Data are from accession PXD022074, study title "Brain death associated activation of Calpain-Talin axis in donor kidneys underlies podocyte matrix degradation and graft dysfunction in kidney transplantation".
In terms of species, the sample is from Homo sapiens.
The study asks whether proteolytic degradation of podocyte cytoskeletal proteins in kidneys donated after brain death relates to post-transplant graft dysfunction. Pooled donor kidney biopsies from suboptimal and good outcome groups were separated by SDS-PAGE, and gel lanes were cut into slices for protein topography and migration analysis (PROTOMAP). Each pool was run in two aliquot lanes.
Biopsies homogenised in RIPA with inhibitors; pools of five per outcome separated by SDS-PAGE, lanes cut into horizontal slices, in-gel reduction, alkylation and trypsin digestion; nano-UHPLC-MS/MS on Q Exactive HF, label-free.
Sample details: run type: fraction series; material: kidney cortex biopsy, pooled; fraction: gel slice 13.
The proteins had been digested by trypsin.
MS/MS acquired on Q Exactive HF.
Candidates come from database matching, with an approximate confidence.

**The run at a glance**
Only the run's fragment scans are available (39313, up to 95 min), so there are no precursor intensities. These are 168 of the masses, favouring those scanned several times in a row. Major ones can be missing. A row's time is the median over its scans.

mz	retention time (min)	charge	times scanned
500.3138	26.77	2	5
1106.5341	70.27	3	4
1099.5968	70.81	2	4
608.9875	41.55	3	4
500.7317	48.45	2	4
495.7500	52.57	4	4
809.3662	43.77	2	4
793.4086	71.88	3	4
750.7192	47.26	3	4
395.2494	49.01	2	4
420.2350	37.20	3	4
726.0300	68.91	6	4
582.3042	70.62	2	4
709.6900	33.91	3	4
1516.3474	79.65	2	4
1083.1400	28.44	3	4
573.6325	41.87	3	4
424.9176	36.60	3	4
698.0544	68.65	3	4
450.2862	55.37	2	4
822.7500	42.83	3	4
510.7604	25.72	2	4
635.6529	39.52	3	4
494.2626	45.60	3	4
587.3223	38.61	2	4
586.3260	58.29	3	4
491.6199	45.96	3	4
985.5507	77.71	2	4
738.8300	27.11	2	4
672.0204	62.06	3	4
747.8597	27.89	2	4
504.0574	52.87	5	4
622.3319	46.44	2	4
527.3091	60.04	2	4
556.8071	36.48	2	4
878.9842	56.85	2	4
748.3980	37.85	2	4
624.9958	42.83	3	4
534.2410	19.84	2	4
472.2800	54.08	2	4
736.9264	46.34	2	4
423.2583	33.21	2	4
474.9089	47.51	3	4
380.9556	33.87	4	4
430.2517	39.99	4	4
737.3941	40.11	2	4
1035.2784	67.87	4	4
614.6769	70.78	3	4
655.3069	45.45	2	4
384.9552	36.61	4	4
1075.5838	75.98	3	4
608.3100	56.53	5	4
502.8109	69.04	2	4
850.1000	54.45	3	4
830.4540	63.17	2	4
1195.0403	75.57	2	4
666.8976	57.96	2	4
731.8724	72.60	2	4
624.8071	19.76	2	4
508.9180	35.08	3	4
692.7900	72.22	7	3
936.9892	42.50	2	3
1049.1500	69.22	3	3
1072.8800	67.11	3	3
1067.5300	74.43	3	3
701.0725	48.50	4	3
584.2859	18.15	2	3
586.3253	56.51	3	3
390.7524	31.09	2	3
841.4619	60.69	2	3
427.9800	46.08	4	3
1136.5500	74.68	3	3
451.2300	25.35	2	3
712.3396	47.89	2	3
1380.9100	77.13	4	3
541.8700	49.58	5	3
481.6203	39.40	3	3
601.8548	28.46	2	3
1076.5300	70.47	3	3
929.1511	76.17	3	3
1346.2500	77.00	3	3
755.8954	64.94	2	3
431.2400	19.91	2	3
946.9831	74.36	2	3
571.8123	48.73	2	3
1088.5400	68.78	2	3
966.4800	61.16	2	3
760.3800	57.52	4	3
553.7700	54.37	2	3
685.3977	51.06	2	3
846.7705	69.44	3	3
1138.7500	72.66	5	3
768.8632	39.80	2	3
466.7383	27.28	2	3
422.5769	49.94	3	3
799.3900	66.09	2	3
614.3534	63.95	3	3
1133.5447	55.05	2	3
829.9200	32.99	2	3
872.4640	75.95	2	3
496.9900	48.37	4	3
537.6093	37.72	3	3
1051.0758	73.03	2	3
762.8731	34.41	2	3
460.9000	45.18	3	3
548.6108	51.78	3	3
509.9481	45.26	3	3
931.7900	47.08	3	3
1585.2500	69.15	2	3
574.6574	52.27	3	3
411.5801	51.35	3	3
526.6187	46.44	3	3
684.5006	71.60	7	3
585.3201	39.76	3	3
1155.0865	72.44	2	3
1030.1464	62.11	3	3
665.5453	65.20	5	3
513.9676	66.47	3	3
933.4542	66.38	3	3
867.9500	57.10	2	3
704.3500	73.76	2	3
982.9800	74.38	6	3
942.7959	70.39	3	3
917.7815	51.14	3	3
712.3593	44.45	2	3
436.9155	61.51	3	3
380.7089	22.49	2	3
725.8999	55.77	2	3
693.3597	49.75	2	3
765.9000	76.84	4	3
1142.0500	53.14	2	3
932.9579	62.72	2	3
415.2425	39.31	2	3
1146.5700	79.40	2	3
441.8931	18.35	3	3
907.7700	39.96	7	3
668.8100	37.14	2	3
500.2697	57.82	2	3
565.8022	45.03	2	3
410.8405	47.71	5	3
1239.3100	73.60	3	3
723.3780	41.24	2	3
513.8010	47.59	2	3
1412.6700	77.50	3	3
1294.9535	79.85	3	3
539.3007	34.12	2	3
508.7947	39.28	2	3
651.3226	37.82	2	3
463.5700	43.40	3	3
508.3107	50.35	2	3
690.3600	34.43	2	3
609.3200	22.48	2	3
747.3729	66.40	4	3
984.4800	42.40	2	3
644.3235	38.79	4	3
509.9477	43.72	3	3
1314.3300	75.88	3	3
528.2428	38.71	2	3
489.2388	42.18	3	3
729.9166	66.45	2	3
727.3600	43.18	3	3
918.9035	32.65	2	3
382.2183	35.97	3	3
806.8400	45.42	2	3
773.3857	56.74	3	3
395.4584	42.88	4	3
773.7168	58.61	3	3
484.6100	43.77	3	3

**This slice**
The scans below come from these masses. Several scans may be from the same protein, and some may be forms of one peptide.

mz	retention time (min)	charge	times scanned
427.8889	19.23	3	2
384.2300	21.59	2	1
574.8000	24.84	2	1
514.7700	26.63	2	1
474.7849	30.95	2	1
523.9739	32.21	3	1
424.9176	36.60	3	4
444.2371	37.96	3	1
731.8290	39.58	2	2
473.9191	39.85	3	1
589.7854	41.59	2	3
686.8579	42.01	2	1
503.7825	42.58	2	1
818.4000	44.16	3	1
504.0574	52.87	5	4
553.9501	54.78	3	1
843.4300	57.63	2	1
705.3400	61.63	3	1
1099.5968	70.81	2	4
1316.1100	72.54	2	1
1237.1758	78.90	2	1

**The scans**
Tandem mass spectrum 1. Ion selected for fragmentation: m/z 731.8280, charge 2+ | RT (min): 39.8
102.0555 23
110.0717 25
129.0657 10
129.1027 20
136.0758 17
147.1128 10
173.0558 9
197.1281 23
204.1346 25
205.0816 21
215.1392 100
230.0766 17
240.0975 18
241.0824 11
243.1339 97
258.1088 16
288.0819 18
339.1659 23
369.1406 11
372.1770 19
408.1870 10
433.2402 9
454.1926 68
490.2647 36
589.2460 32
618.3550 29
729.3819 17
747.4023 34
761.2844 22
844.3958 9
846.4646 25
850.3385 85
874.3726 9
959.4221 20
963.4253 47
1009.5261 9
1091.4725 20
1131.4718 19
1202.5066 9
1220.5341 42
Match: LEEQLGRMEN(deam)GDA (75%)
Source protein: Coronin-1B (CORO1B, Q9BR76), if the peptide is right
Fragment matches: 102.0555 (imm(E)), 173.0558 (internal N(deam)G), 205.0816 (y2), 215.1392 (a2), 240.0975 (internal EQ-H2O), 243.1339 (b2), 258.1088 (internal EQ), 288.0819 (internal N(deam)GD), 372.1770 (b3), 850.3385 (y8), 963.4253 (y9), 1091.4725 (y10), 1202.5066 (y11-H2O), 1220.5341 (y11)

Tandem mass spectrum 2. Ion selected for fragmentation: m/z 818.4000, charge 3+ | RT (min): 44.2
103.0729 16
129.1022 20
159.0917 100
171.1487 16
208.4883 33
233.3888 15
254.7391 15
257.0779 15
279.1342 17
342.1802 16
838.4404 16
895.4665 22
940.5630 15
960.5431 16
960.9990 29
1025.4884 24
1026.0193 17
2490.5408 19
Match: ESWEMNSEEKLEQSTIVKER isolated at M+1 (60%)
Source protein: Peptidyl-prolyl cis-trans isomerase FKBP4 (FKBP4, Q02790), if the peptide is right
Fragment matches: 159.0917 (imm(W)), 838.4404 (y14 2+), 895.4665 (y15 2+), 960.5431 (y8), 960.9990 (y16 2+)

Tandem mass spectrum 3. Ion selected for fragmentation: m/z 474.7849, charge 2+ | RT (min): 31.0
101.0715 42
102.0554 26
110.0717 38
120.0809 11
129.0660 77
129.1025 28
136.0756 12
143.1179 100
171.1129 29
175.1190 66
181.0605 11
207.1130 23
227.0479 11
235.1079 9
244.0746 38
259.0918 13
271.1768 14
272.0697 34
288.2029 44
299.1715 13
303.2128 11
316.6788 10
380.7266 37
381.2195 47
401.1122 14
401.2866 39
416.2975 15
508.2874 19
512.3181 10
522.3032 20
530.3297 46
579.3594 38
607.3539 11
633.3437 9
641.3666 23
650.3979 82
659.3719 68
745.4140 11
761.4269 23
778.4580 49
Match: GLQAYIRK (99%)
Source protein: Aromatic-L-amino-acid decarboxylase (DDC, P20711)
Fragment matches: 101.0715 (imm(Q)), 129.1025 (y1-H2O), 136.0756 (imm(Y)), 143.1179 (a2), 171.1129 (b2), 271.1768 (a3), 299.1715 (b3), 303.2128 (y2), 381.2195 (y6-NH3 2+), 416.2975 (y3), 579.3594 (y4), 650.3979 (y5), 761.4269 (y6-NH3), 778.4580 (y6)

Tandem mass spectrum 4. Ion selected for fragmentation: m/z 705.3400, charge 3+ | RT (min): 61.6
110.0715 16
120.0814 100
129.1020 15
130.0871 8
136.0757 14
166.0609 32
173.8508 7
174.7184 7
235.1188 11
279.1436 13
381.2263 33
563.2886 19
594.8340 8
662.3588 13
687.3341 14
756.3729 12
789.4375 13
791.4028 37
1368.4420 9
Match: (fo)-HLLNGVEFADSFNFNPHK (40%)
Source protein: Aromatic-L-amino-acid decarboxylase (DDC, P20711), if the peptide is right
Fragment matches: 110.0715 (imm(H)), 120.0814 (imm(F)), 129.1020 (y1-H2O), 130.0871 (y1-NH3), 166.0609 (b1), 235.1188 (internal PH), 279.1436 (b2), 381.2263 (y3), 563.2886 (b5), 662.3588 (b6), 756.3729 (y6), 791.4028 (b7)

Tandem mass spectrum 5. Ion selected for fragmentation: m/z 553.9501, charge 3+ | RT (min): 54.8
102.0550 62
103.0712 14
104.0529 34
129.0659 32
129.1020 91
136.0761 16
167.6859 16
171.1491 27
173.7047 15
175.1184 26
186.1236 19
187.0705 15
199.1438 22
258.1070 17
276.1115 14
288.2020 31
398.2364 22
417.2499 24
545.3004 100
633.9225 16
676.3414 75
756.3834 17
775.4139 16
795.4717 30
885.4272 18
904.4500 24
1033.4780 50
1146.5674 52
Match: AGEAGKLEEVMQELR (99%)
Source protein: Coronin-1B (CORO1B, Q9BR76)
Fragment matches: 102.0550 (imm(E)), 104.0529 (imm(M)), 129.0659 (b2), 175.1184 (y1), 186.1236 (internal GK), 187.0705 (internal GE), 258.1070 (b3), 288.2020 (y2), 417.2499 (y3), 545.3004 (y4), 676.3414 (y5), 756.3834 (b8), 775.4139 (y6), 885.4272 (b9), 904.4500 (y7), 1146.5674 (y9)

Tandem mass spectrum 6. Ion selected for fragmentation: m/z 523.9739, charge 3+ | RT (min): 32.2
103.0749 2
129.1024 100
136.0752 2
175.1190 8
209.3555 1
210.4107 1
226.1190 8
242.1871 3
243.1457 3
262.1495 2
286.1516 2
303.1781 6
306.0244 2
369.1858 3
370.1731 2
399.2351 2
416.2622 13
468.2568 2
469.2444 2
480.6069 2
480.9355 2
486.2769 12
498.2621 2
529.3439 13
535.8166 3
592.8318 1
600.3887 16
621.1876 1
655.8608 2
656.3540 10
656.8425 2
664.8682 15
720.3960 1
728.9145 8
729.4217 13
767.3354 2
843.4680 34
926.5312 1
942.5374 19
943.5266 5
Match: LKGSNKVNEALLQR (99%)
Source protein: Aromatic-L-amino-acid decarboxylase (DDC, P20711)
Fragment matches: 175.1190 (y1), 242.1871 (b2), 243.1457 (internal NK), 286.1516 (y2-NH3), 303.1781 (y2), 399.2351 (y3-NH3), 416.2622 (y3), 486.2769 (y13 3+), 529.3439 (y4), 535.8166 (y9 2+), 600.3887 (y5), 655.8608 (y12-H2O 2+), 656.3540 (y12-NH3 2+), 664.8682 (y12 2+), 720.3960 (y13-NH3 2+), 728.9145 (y13 2+), 729.4217 (y6), 843.4680 (y7), 942.5374 (y8)

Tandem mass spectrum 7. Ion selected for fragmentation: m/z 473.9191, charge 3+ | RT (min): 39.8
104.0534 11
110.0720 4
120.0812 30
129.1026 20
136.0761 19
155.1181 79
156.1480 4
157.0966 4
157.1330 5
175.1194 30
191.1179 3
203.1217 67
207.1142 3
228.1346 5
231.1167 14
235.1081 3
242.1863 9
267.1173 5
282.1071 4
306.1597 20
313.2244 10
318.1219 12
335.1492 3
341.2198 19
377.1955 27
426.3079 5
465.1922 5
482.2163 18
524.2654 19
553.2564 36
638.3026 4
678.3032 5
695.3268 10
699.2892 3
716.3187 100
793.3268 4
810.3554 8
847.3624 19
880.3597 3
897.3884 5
Match: LKAIPSDGNFAMR (99%)
Source protein: Aromatic-L-amino-acid decarboxylase (DDC, P20711)
Fragment matches: 104.0534 (imm(M)), 120.0812 (imm(F)), 175.1194 (y1), 242.1863 (b2), 306.1597 (y2), 313.2244 (b3), 377.1955 (y3), 426.3079 (b4), 524.2654 (y4), 638.3026 (y5), 678.3032 (y6-NH3), 695.3268 (y6), 793.3268 (y7-NH3), 810.3554 (y7), 880.3597 (y8-NH3), 897.3884 (y8)
Apparently also in the isolation window: VMYAFC(cam)R, charge 2, m/z 473.72; its peaks: 231.1167 (b2), 335.1492 (y2), 482.2163 (y3), 553.2564 (y4), 716.3187 (y5), 847.3624 (y6)

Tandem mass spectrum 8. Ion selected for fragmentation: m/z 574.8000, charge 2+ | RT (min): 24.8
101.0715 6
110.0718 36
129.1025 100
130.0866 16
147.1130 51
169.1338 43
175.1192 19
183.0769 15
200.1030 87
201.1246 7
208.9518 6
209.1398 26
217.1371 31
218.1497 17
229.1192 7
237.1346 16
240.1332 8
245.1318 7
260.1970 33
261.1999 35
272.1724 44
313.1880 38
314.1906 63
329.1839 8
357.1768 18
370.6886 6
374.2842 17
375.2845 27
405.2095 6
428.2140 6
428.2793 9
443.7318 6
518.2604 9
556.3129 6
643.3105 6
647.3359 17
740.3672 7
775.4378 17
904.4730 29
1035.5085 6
Match: LMEKEINGSK (90%)
Source protein: Atlastin-3 (ATL3, Q6DD88)
Fragment matches: 129.1025 (y1-H2O), 130.0866 (y1-NH3), 147.1130 (y1), 217.1371 (a2), 245.1318 (b2), 357.1768 (internal EIN), 405.2095 (y4), 443.7318 (y8-H2O 2+), 518.2604 (y9 2+), 647.3359 (y6), 775.4378 (y7), 904.4730 (y8), 1035.5085 (y9)

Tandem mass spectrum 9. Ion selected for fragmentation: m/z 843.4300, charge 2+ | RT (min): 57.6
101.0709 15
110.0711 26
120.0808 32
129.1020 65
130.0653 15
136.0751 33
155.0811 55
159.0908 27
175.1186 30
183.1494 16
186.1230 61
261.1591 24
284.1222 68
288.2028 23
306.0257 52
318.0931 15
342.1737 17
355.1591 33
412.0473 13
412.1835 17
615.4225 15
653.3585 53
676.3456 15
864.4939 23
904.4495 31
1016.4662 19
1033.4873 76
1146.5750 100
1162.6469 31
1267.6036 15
Compared with scan 5, this peptide measures about 26.02 Da heavier. The peaks in common include scan 5's y1, y2, y5, y7 and y9. Moved by the same mass: that scan's b2 to 155.0811, b3 to 284.1222.
Match: (+26)-AGEAGKLEEVMQELR (90%)
Source protein: Coronin-1B (CORO1B, Q9BR76)
Fragment matches: 101.0709 (imm(Q)), 155.0811 (b2), 175.1186 (y1), 186.1230 (internal GK), 284.1222 (b3), 288.2028 (y2), 355.1591 (b4), 412.1835 (b5), 653.3585 (b7), 676.3456 (y5), 904.4495 (y7), 1016.4662 (y8-NH3), 1033.4873 (y8), 1146.5750 (y9)

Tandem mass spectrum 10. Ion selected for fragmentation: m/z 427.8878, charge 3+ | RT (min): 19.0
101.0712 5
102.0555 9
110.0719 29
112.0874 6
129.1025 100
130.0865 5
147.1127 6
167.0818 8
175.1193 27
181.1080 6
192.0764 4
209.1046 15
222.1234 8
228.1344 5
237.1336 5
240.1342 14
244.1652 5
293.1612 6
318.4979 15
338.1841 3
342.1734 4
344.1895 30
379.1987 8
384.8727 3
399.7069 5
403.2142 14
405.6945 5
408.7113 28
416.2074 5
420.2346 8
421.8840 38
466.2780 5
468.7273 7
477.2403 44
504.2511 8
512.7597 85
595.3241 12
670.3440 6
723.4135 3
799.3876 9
Match: EKAHEGARPMR (99%)
Source protein: Coronin-1B (CORO1B, Q9BR76) (or a close relative)
Fragment matches: 102.0555 (a1), 110.0719 (imm(H)), 112.0874 (imm(R-NH3)), 175.1193 (y1), 181.1080 (internal AH-CO), 209.1046 (internal AH), 240.1342 (b2-H2O), 318.4979 (y8 3+), 342.1734 (y9 3+), 344.1895 (y6 2+), 384.8727 (y10 3+), 399.7069 (y7-H2O 2+), 403.2142 (y3), 408.7113 (y7 2+), 421.8840 (precursor-H2O 3+), 468.7273 (y8-NH3 2+), 477.2403 (y8 2+), 504.2511 (y9-NH3 2+), 512.7597 (y9 2+), 670.3440 (y6-NH3), 799.3876 (y7-NH3)

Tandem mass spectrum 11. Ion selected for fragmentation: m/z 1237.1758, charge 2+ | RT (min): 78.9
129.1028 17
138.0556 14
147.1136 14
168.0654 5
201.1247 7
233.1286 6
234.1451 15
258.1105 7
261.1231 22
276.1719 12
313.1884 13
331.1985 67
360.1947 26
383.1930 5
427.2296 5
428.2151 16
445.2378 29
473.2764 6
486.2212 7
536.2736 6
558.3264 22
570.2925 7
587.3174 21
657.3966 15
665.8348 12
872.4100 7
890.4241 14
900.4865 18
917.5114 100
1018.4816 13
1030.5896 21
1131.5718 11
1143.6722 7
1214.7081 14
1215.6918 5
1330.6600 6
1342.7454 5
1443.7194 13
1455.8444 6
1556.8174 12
Match: DIAGEFKEQLQALIPYVLNPSK (99%)
Source protein: Atlastin-3 (ATL3, Q6DD88)
Fragment matches: 129.1028 (y1-H2O), 147.1136 (y1), 201.1247 (a2), 233.1286 (internal PY-CO), 234.1451 (y2), 258.1105 (internal EQ), 261.1231 (internal PY), 276.1719 (internal FK), 313.1884 (y3-H2O), 331.1985 (y3), 427.2296 (y4-H2O), 428.2151 (y4-NH3), 445.2378 (y4), 473.2764 (internal IPYV), 486.2212 (b5), 558.3264 (y5), 587.3174 (internal PYVLN), 657.3966 (y6), 665.8348 (b12 2+), 872.4100 (b8-H2O), 890.4241 (b8), 900.4865 (y8-NH3), 917.5114 (y8), 1018.4816 (b9), 1030.5896 (y9), 1131.5718 (b10), 1143.6722 (y10), 1214.7081 (y11), 1330.6600 (b12), 1443.7194 (b13), 1455.8444 (y13), 1556.8174 (b14)

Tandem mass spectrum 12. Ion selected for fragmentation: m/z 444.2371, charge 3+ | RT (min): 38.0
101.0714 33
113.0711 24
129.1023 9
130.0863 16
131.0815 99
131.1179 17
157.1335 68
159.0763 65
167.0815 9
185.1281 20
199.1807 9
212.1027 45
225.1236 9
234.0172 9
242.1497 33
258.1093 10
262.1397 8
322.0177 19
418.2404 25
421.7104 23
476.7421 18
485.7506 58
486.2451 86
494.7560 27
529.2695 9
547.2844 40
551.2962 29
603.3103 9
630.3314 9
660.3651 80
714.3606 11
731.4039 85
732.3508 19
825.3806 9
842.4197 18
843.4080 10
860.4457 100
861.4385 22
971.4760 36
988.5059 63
Match: ASALQEALERDK (99%)
Source protein: Aromatic-L-amino-acid decarboxylase (DDC, P20711)
Fragment matches: 101.0714 (imm(Q)), 129.1023 (y1-H2O), 130.0863 (y1-NH3), 131.0815 (a2), 157.1335 (internal AL-CO), 159.0763 (b2), 185.1281 (internal AL), 212.1027 (b3-H2O), 242.1497 (internal LQ), 258.1093 (internal QE), 262.1397 (y2), 418.2404 (y3), 485.7506 (y8-H2O 2+), 486.2451 (y8-NH3 2+), 494.7560 (y8 2+), 529.2695 (y4-H2O), 547.2844 (y4), 551.2962 (y9 2+), 630.3314 (y11 2+), 660.3651 (y5), 731.4039 (y6), 860.4457 (y7), 971.4760 (y8-NH3), 988.5059 (y8)

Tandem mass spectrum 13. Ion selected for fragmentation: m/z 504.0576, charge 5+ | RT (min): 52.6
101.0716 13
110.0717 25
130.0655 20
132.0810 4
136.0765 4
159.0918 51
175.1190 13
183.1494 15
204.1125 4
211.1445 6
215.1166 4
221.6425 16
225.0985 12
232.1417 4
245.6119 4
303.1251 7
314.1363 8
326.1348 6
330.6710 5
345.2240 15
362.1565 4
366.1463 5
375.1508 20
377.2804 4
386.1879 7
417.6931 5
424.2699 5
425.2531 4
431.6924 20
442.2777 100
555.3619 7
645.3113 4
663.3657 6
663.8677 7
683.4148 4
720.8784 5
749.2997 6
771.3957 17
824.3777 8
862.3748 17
Match: HSHQDSGLITDYRHWQIPLGR (99%)
Source protein: Aromatic-L-amino-acid decarboxylase (DDC, P20711)
Fragment matches: 101.0716 (imm(Q)), 110.0717 (imm(H)), 136.0765 (imm(Y)), 159.0918 (imm(W)), 175.1190 (y1), 183.1494 (internal IP-CO), 211.1445 (internal IP), 215.1166 (y2-NH3), 221.6425 (y4 2+), 225.0985 (b2), 232.1417 (y2), 245.6119 (b4 2+), 303.1251 (b5 2+), 345.2240 (y3), 362.1565 (b3), 366.1463 (b7-H2O 2+), 375.1508 (b7 2+), 424.2699 (y4-H2O), 425.2531 (y4-NH3), 431.6924 (b8 2+), 442.2777 (y4), 555.3619 (y5), 663.3657 (y10 2+), 663.8677 (y10 2+ iso1), 683.4148 (y6), 720.8784 (y11 2+), 749.2997 (b7), 771.3957 (y12 2+), 824.3777 (b14 2+), 862.3748 (b8)

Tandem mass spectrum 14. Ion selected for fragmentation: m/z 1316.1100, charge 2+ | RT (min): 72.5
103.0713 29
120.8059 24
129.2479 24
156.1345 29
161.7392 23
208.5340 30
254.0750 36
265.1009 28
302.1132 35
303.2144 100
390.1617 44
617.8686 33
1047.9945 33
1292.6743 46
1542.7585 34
Match: DWSFPYEYSYGLQGGMAFLDKR isolated at M+1 (60%)
Source protein: Atlastin-3 (ATL3, Q6DD88), if the peptide is right
Fragment matches: 302.1132 (b2), 303.2144 (y2), 390.1617 (internal PYE), 1047.9945 (y18 2+), 1292.6743 (y12), 1542.7585 (y14)

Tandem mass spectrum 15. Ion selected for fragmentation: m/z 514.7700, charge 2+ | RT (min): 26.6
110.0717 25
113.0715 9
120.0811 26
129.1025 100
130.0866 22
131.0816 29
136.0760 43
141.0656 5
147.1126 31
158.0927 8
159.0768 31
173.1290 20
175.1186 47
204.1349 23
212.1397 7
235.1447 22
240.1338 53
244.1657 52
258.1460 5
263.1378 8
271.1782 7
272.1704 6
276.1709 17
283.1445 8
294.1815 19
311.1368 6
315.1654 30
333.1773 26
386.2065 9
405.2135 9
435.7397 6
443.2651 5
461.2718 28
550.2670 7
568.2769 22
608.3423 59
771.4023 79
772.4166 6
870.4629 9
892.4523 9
Match: GTVYFKEGK (90%)
Source protein: Peptidyl-prolyl cis-trans isomerase FKBP4 (FKBP4, Q02790)
Fragment matches: 120.0811 (imm(F)), 129.1025 (y1-H2O), 130.0866 (y1-NH3), 131.0816 (a2), 136.0760 (imm(Y)), 141.0656 (b2-H2O), 147.1126 (y1), 159.0768 (b2), 204.1349 (y2), 235.1447 (internal VY-CO), 240.1338 (b3-H2O), 258.1460 (b3), 263.1378 (internal VY), 276.1709 (internal FK), 283.1445 (internal YF-CO), 311.1368 (internal YF), 315.1654 (y3-H2O), 333.1773 (y3), 386.2065 (y6 2+), 405.2135 (internal FKE), 435.7397 (y7 2+), 443.2651 (y4-H2O), 461.2718 (y4), 550.2670 (b5-H2O), 568.2769 (b5), 608.3423 (y5), 771.4023 (y6), 870.4629 (y7)

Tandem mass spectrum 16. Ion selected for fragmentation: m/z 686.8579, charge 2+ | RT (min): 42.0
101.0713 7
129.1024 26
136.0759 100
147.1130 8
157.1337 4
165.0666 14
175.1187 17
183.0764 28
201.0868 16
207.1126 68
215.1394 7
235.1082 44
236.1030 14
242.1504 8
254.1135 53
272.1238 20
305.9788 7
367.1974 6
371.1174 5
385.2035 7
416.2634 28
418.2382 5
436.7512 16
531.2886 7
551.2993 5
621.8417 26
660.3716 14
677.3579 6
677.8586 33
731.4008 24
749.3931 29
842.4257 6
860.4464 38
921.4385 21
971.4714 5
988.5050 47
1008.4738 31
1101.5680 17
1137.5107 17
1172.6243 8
Against scan 12, the neutral mass is about 42.01 Da heavier. The peaks in common include scan 12's y3, y5, y6, y7, y8 and y9 2+. Moved by the same mass: scan 12's b2 to 201.0868.
Match: (ac)-ASALQEALERDK (70%)
Source protein: Aromatic-L-amino-acid decarboxylase (DDC, P20711), if the peptide is right
Fragment matches: 101.0713 (imm(Q)), 129.1024 (y1-H2O), 147.1130 (y1), 183.0764 (b2-H2O), 201.0868 (b2), 242.1504 (internal LQ), 254.1135 (b3-H2O), 272.1238 (b3), 367.1974 (b4-H2O), 385.2035 (b4), 418.2382 (y3), 551.2993 (y9 2+), 660.3716 (y5), 677.8586 (precursor-H2O 2+), 731.4008 (y6), 842.4257 (y7-H2O), 860.4464 (y7), 971.4714 (y8-NH3), 988.5050 (y8), 1172.6243 (y10)

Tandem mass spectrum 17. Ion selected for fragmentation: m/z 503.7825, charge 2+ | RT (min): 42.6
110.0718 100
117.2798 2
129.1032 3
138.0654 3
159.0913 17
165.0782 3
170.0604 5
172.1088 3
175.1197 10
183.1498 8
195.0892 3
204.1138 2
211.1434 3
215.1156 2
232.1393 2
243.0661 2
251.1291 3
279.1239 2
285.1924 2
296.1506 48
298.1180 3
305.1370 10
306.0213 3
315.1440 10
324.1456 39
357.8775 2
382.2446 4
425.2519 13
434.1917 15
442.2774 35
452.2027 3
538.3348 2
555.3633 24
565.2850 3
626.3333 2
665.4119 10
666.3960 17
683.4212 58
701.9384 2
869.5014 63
Relative to scan 13, this peptide measures about 1509.70 Da lighter. Shared peaks include scan 13's y1, y2, y4, y5 and y6.
Match: HWQIPLGR (99%)
Source protein: Aromatic-L-amino-acid decarboxylase (DDC, P20711)
Fragment matches: 110.0718 (imm(H)), 159.0913 (imm(W)), 175.1197 (y1), 183.1498 (internal IP-CO), 211.1434 (internal IP), 215.1156 (y2-NH3), 232.1393 (y2), 296.1506 (a2), 315.1440 (internal WQ), 324.1456 (b2), 425.2519 (y4-NH3), 434.1917 (b3-H2O), 442.2774 (y4), 452.2027 (b3), 538.3348 (y5-NH3), 555.3633 (y5), 565.2850 (b4), 666.3960 (y6-NH3), 683.4212 (y6), 869.5014 (y7)

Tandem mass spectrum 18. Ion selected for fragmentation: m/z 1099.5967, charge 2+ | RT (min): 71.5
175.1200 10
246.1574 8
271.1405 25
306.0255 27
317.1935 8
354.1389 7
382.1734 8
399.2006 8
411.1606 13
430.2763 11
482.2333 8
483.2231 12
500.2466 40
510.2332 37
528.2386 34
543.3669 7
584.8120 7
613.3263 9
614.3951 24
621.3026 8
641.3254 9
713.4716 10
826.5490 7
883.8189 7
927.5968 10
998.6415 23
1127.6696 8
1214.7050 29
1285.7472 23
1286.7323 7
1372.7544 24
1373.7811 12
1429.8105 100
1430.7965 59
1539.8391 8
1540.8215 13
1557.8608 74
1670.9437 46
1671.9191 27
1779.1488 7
Match: AGEGGGVIQGSASEATLVALLAAR (99%)
Source protein: Aromatic-L-amino-acid decarboxylase (DDC, P20711)
Fragment matches: 175.1200 (y1), 246.1574 (y2), 271.1405 (internal GGGV), 317.1935 (y3), 354.1389 (b5-H2O), 411.1606 (b6-H2O), 430.2763 (y4), 500.2466 (a7), 510.2332 (b7-H2O), 528.2386 (b7), 543.3669 (y5), 613.3263 (a8), 614.3951 (y6), 641.3254 (b8), 713.4716 (y7), 826.5490 (y8), 927.5968 (y9), 998.6415 (y10), 1127.6696 (y11), 1214.7050 (y12), 1285.7472 (y13), 1372.7544 (y14), 1429.8105 (y15), 1539.8391 (y16-H2O), 1540.8215 (y16-NH3), 1557.8608 (y16), 1670.9437 (y17)

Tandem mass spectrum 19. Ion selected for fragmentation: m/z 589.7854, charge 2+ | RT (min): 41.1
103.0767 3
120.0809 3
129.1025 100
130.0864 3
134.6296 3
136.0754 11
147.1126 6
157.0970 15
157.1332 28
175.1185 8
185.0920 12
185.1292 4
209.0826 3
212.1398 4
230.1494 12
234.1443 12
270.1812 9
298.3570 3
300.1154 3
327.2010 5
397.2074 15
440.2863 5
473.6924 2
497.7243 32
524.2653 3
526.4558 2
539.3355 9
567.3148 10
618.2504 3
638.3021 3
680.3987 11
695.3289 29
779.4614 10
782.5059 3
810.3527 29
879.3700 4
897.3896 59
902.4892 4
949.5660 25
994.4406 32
Compared with scan 7, the neutral mass is about 241.18 Da lighter. Recurring here: that scan's y1, y4, y5, y6, y7 and y8. Moved by the same mass: that scan's b4 to 185.1292 (b2 here).
Match: AIPSDGNFAMR (99%)
Source protein: Aromatic-L-amino-acid decarboxylase (DDC, P20711)
Fragment matches: 120.0809 (imm(F)), 157.0970 (internal PS-CO), 157.1332 (a2), 175.1185 (y1), 185.0920 (internal PS), 185.1292 (b2), 497.7243 (y9 2+), 524.2653 (y4), 618.2504 (internal PSDGNF), 638.3021 (y5), 695.3289 (y6), 810.3527 (y7), 879.3700 (y8-H2O), 897.3896 (y8), 994.4406 (y9)

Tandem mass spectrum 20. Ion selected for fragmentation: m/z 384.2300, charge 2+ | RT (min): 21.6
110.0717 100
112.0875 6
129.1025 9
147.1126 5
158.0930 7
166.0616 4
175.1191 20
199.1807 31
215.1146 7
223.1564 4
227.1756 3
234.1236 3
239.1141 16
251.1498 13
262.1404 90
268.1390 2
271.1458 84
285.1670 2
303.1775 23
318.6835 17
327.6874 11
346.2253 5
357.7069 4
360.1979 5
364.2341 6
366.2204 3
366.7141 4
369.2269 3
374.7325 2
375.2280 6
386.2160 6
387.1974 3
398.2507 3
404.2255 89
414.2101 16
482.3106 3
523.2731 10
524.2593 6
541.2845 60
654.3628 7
Match: LLHTAGR (99%)
Source protein: Probable D-lactate dehydrogenase, mitochondrial (LDHD, Q86WU2) (or a close relative)
Fragment matches: 110.0717 (imm(H)), 112.0875 (imm(R-NH3)), 158.0930 (y1-NH3), 175.1191 (y1), 199.1807 (a2), 215.1146 (y2-NH3), 223.1564 (internal LH-CO), 227.1756 (b2), 239.1141 (internal HT), 251.1498 (internal LH), 262.1404 (y5-H2O 2+), 271.1458 (y5 2+), 285.1670 (y3-H2O), 303.1775 (y3), 318.6835 (y6-H2O 2+), 327.6874 (y6 2+), 346.2253 (b3-H2O), 364.2341 (b3), 375.2280 (precursor-H2O 2+), 386.2160 (y4-H2O), 387.1974 (y4-NH3), 404.2255 (y4), 523.2731 (y5-H2O), 524.2593 (y5-NH3), 541.2845 (y5), 654.3628 (y6)

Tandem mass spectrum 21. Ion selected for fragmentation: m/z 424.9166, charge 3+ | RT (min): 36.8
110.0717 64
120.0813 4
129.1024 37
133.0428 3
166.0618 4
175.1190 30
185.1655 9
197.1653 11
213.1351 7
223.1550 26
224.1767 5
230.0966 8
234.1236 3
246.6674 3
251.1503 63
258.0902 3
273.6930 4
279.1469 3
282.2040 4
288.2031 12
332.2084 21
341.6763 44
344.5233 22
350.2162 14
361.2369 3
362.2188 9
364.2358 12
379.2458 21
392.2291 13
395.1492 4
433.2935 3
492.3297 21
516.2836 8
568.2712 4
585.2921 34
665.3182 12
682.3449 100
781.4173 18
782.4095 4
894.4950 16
Match: KIHLVPC(cam)HLR (99%)
Source protein: Aromatic-L-amino-acid decarboxylase (DDC, P20711)
Fragment matches: 110.0717 (imm(H)), 133.0428 (imm(C(cam))), 175.1190 (y1), 213.1351 (y3 2+), 223.1550 (internal IH-CO), 224.1767 (b2-H2O), 230.0966 (internal PC(cam)-CO), 246.6674 (b4 2+), 251.1503 (internal IH), 258.0902 (internal PC(cam)), 288.2031 (y2), 341.6763 (y5 2+), 344.5233 (y8 3+), 350.2162 (internal HLV), 361.2369 (b3-H2O), 362.2188 (b3-NH3), 364.2358 (internal IHL), 379.2458 (b3), 395.1492 (internal PC(cam)H), 492.3297 (b4), 516.2836 (y8 2+), 568.2712 (y4-NH3), 585.2921 (y4), 665.3182 (y5-NH3), 682.3449 (y5), 781.4173 (y6), 894.4950 (y7)

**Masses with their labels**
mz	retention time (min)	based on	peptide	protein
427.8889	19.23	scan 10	EKAHEGARPMR	CORO1B (or a close relative)
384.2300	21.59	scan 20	LLHTAGR	LDHD (or a close relative)
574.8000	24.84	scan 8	LMEKEINGSK	ATL3
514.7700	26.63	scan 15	GTVYFKEGK	FKBP4
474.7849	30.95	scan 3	GLQAYIRK	DDC
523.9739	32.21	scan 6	LKGSNKVNEALLQR	DDC
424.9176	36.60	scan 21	KIHLVPC(cam)HLR	DDC
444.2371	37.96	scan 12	ASALQEALERDK	DDC
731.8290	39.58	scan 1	LEEQLGRMEN(deam)GDA (uncertain)	CORO1B, if the peptide is right
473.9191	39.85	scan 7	LKAIPSDGNFAMR	DDC
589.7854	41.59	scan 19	AIPSDGNFAMR	DDC
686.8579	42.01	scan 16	(ac)-ASALQEALERDK (uncertain)	DDC, if the peptide is right
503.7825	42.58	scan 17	HWQIPLGR	DDC
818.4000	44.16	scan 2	ESWEMNSEEKLEQSTIVKER isolated at M+1 (uncertain)	FKBP4, if the peptide is right
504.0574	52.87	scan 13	HSHQDSGLITDYRHWQIPLGR	DDC
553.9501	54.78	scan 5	AGEAGKLEEVMQELR	CORO1B
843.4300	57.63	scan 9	(+26)-AGEAGKLEEVMQELR	CORO1B
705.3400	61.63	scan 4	(fo)-HLLNGVEFADSFNFNPHK (only a guess)	DDC, if the peptide is right
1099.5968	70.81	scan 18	AGEGGGVIQGSASEATLVALLAAR	DDC
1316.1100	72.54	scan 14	DWSFPYEYSYGLQGGMAFLDKR isolated at M+1 (uncertain)	ATL3, if the peptide is right
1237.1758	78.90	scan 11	DIAGEFKEQLQALIPYVLNPSK	ATL3

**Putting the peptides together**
- Scans 3, 6, 7, 12, 13, 17, 18, 19 and 21: 9 peptides of Aromatic-L-amino-acid decarboxylase (DDC, P20711). These scans cover residues 137-160, 206-230, 335-355, 373-380, 413-426 and 432-441 of its 480 residues. Scans 4 and 16 may belong here too.
- Scans 5, 9 and 10: 2 peptides of Coronin-1B (CORO1B, Q9BR76). These scans cover residues 215-225 and 447-461 of its 489 residues. 1 of the peptides could also come from a close relative. Scan 1 may belong here too.
- Scans 8 and 11: 2 peptides of Atlastin-3 (ATL3, Q6DD88). These scans cover residues 284-315 of its 541 residues. Scan 14 may belong here too.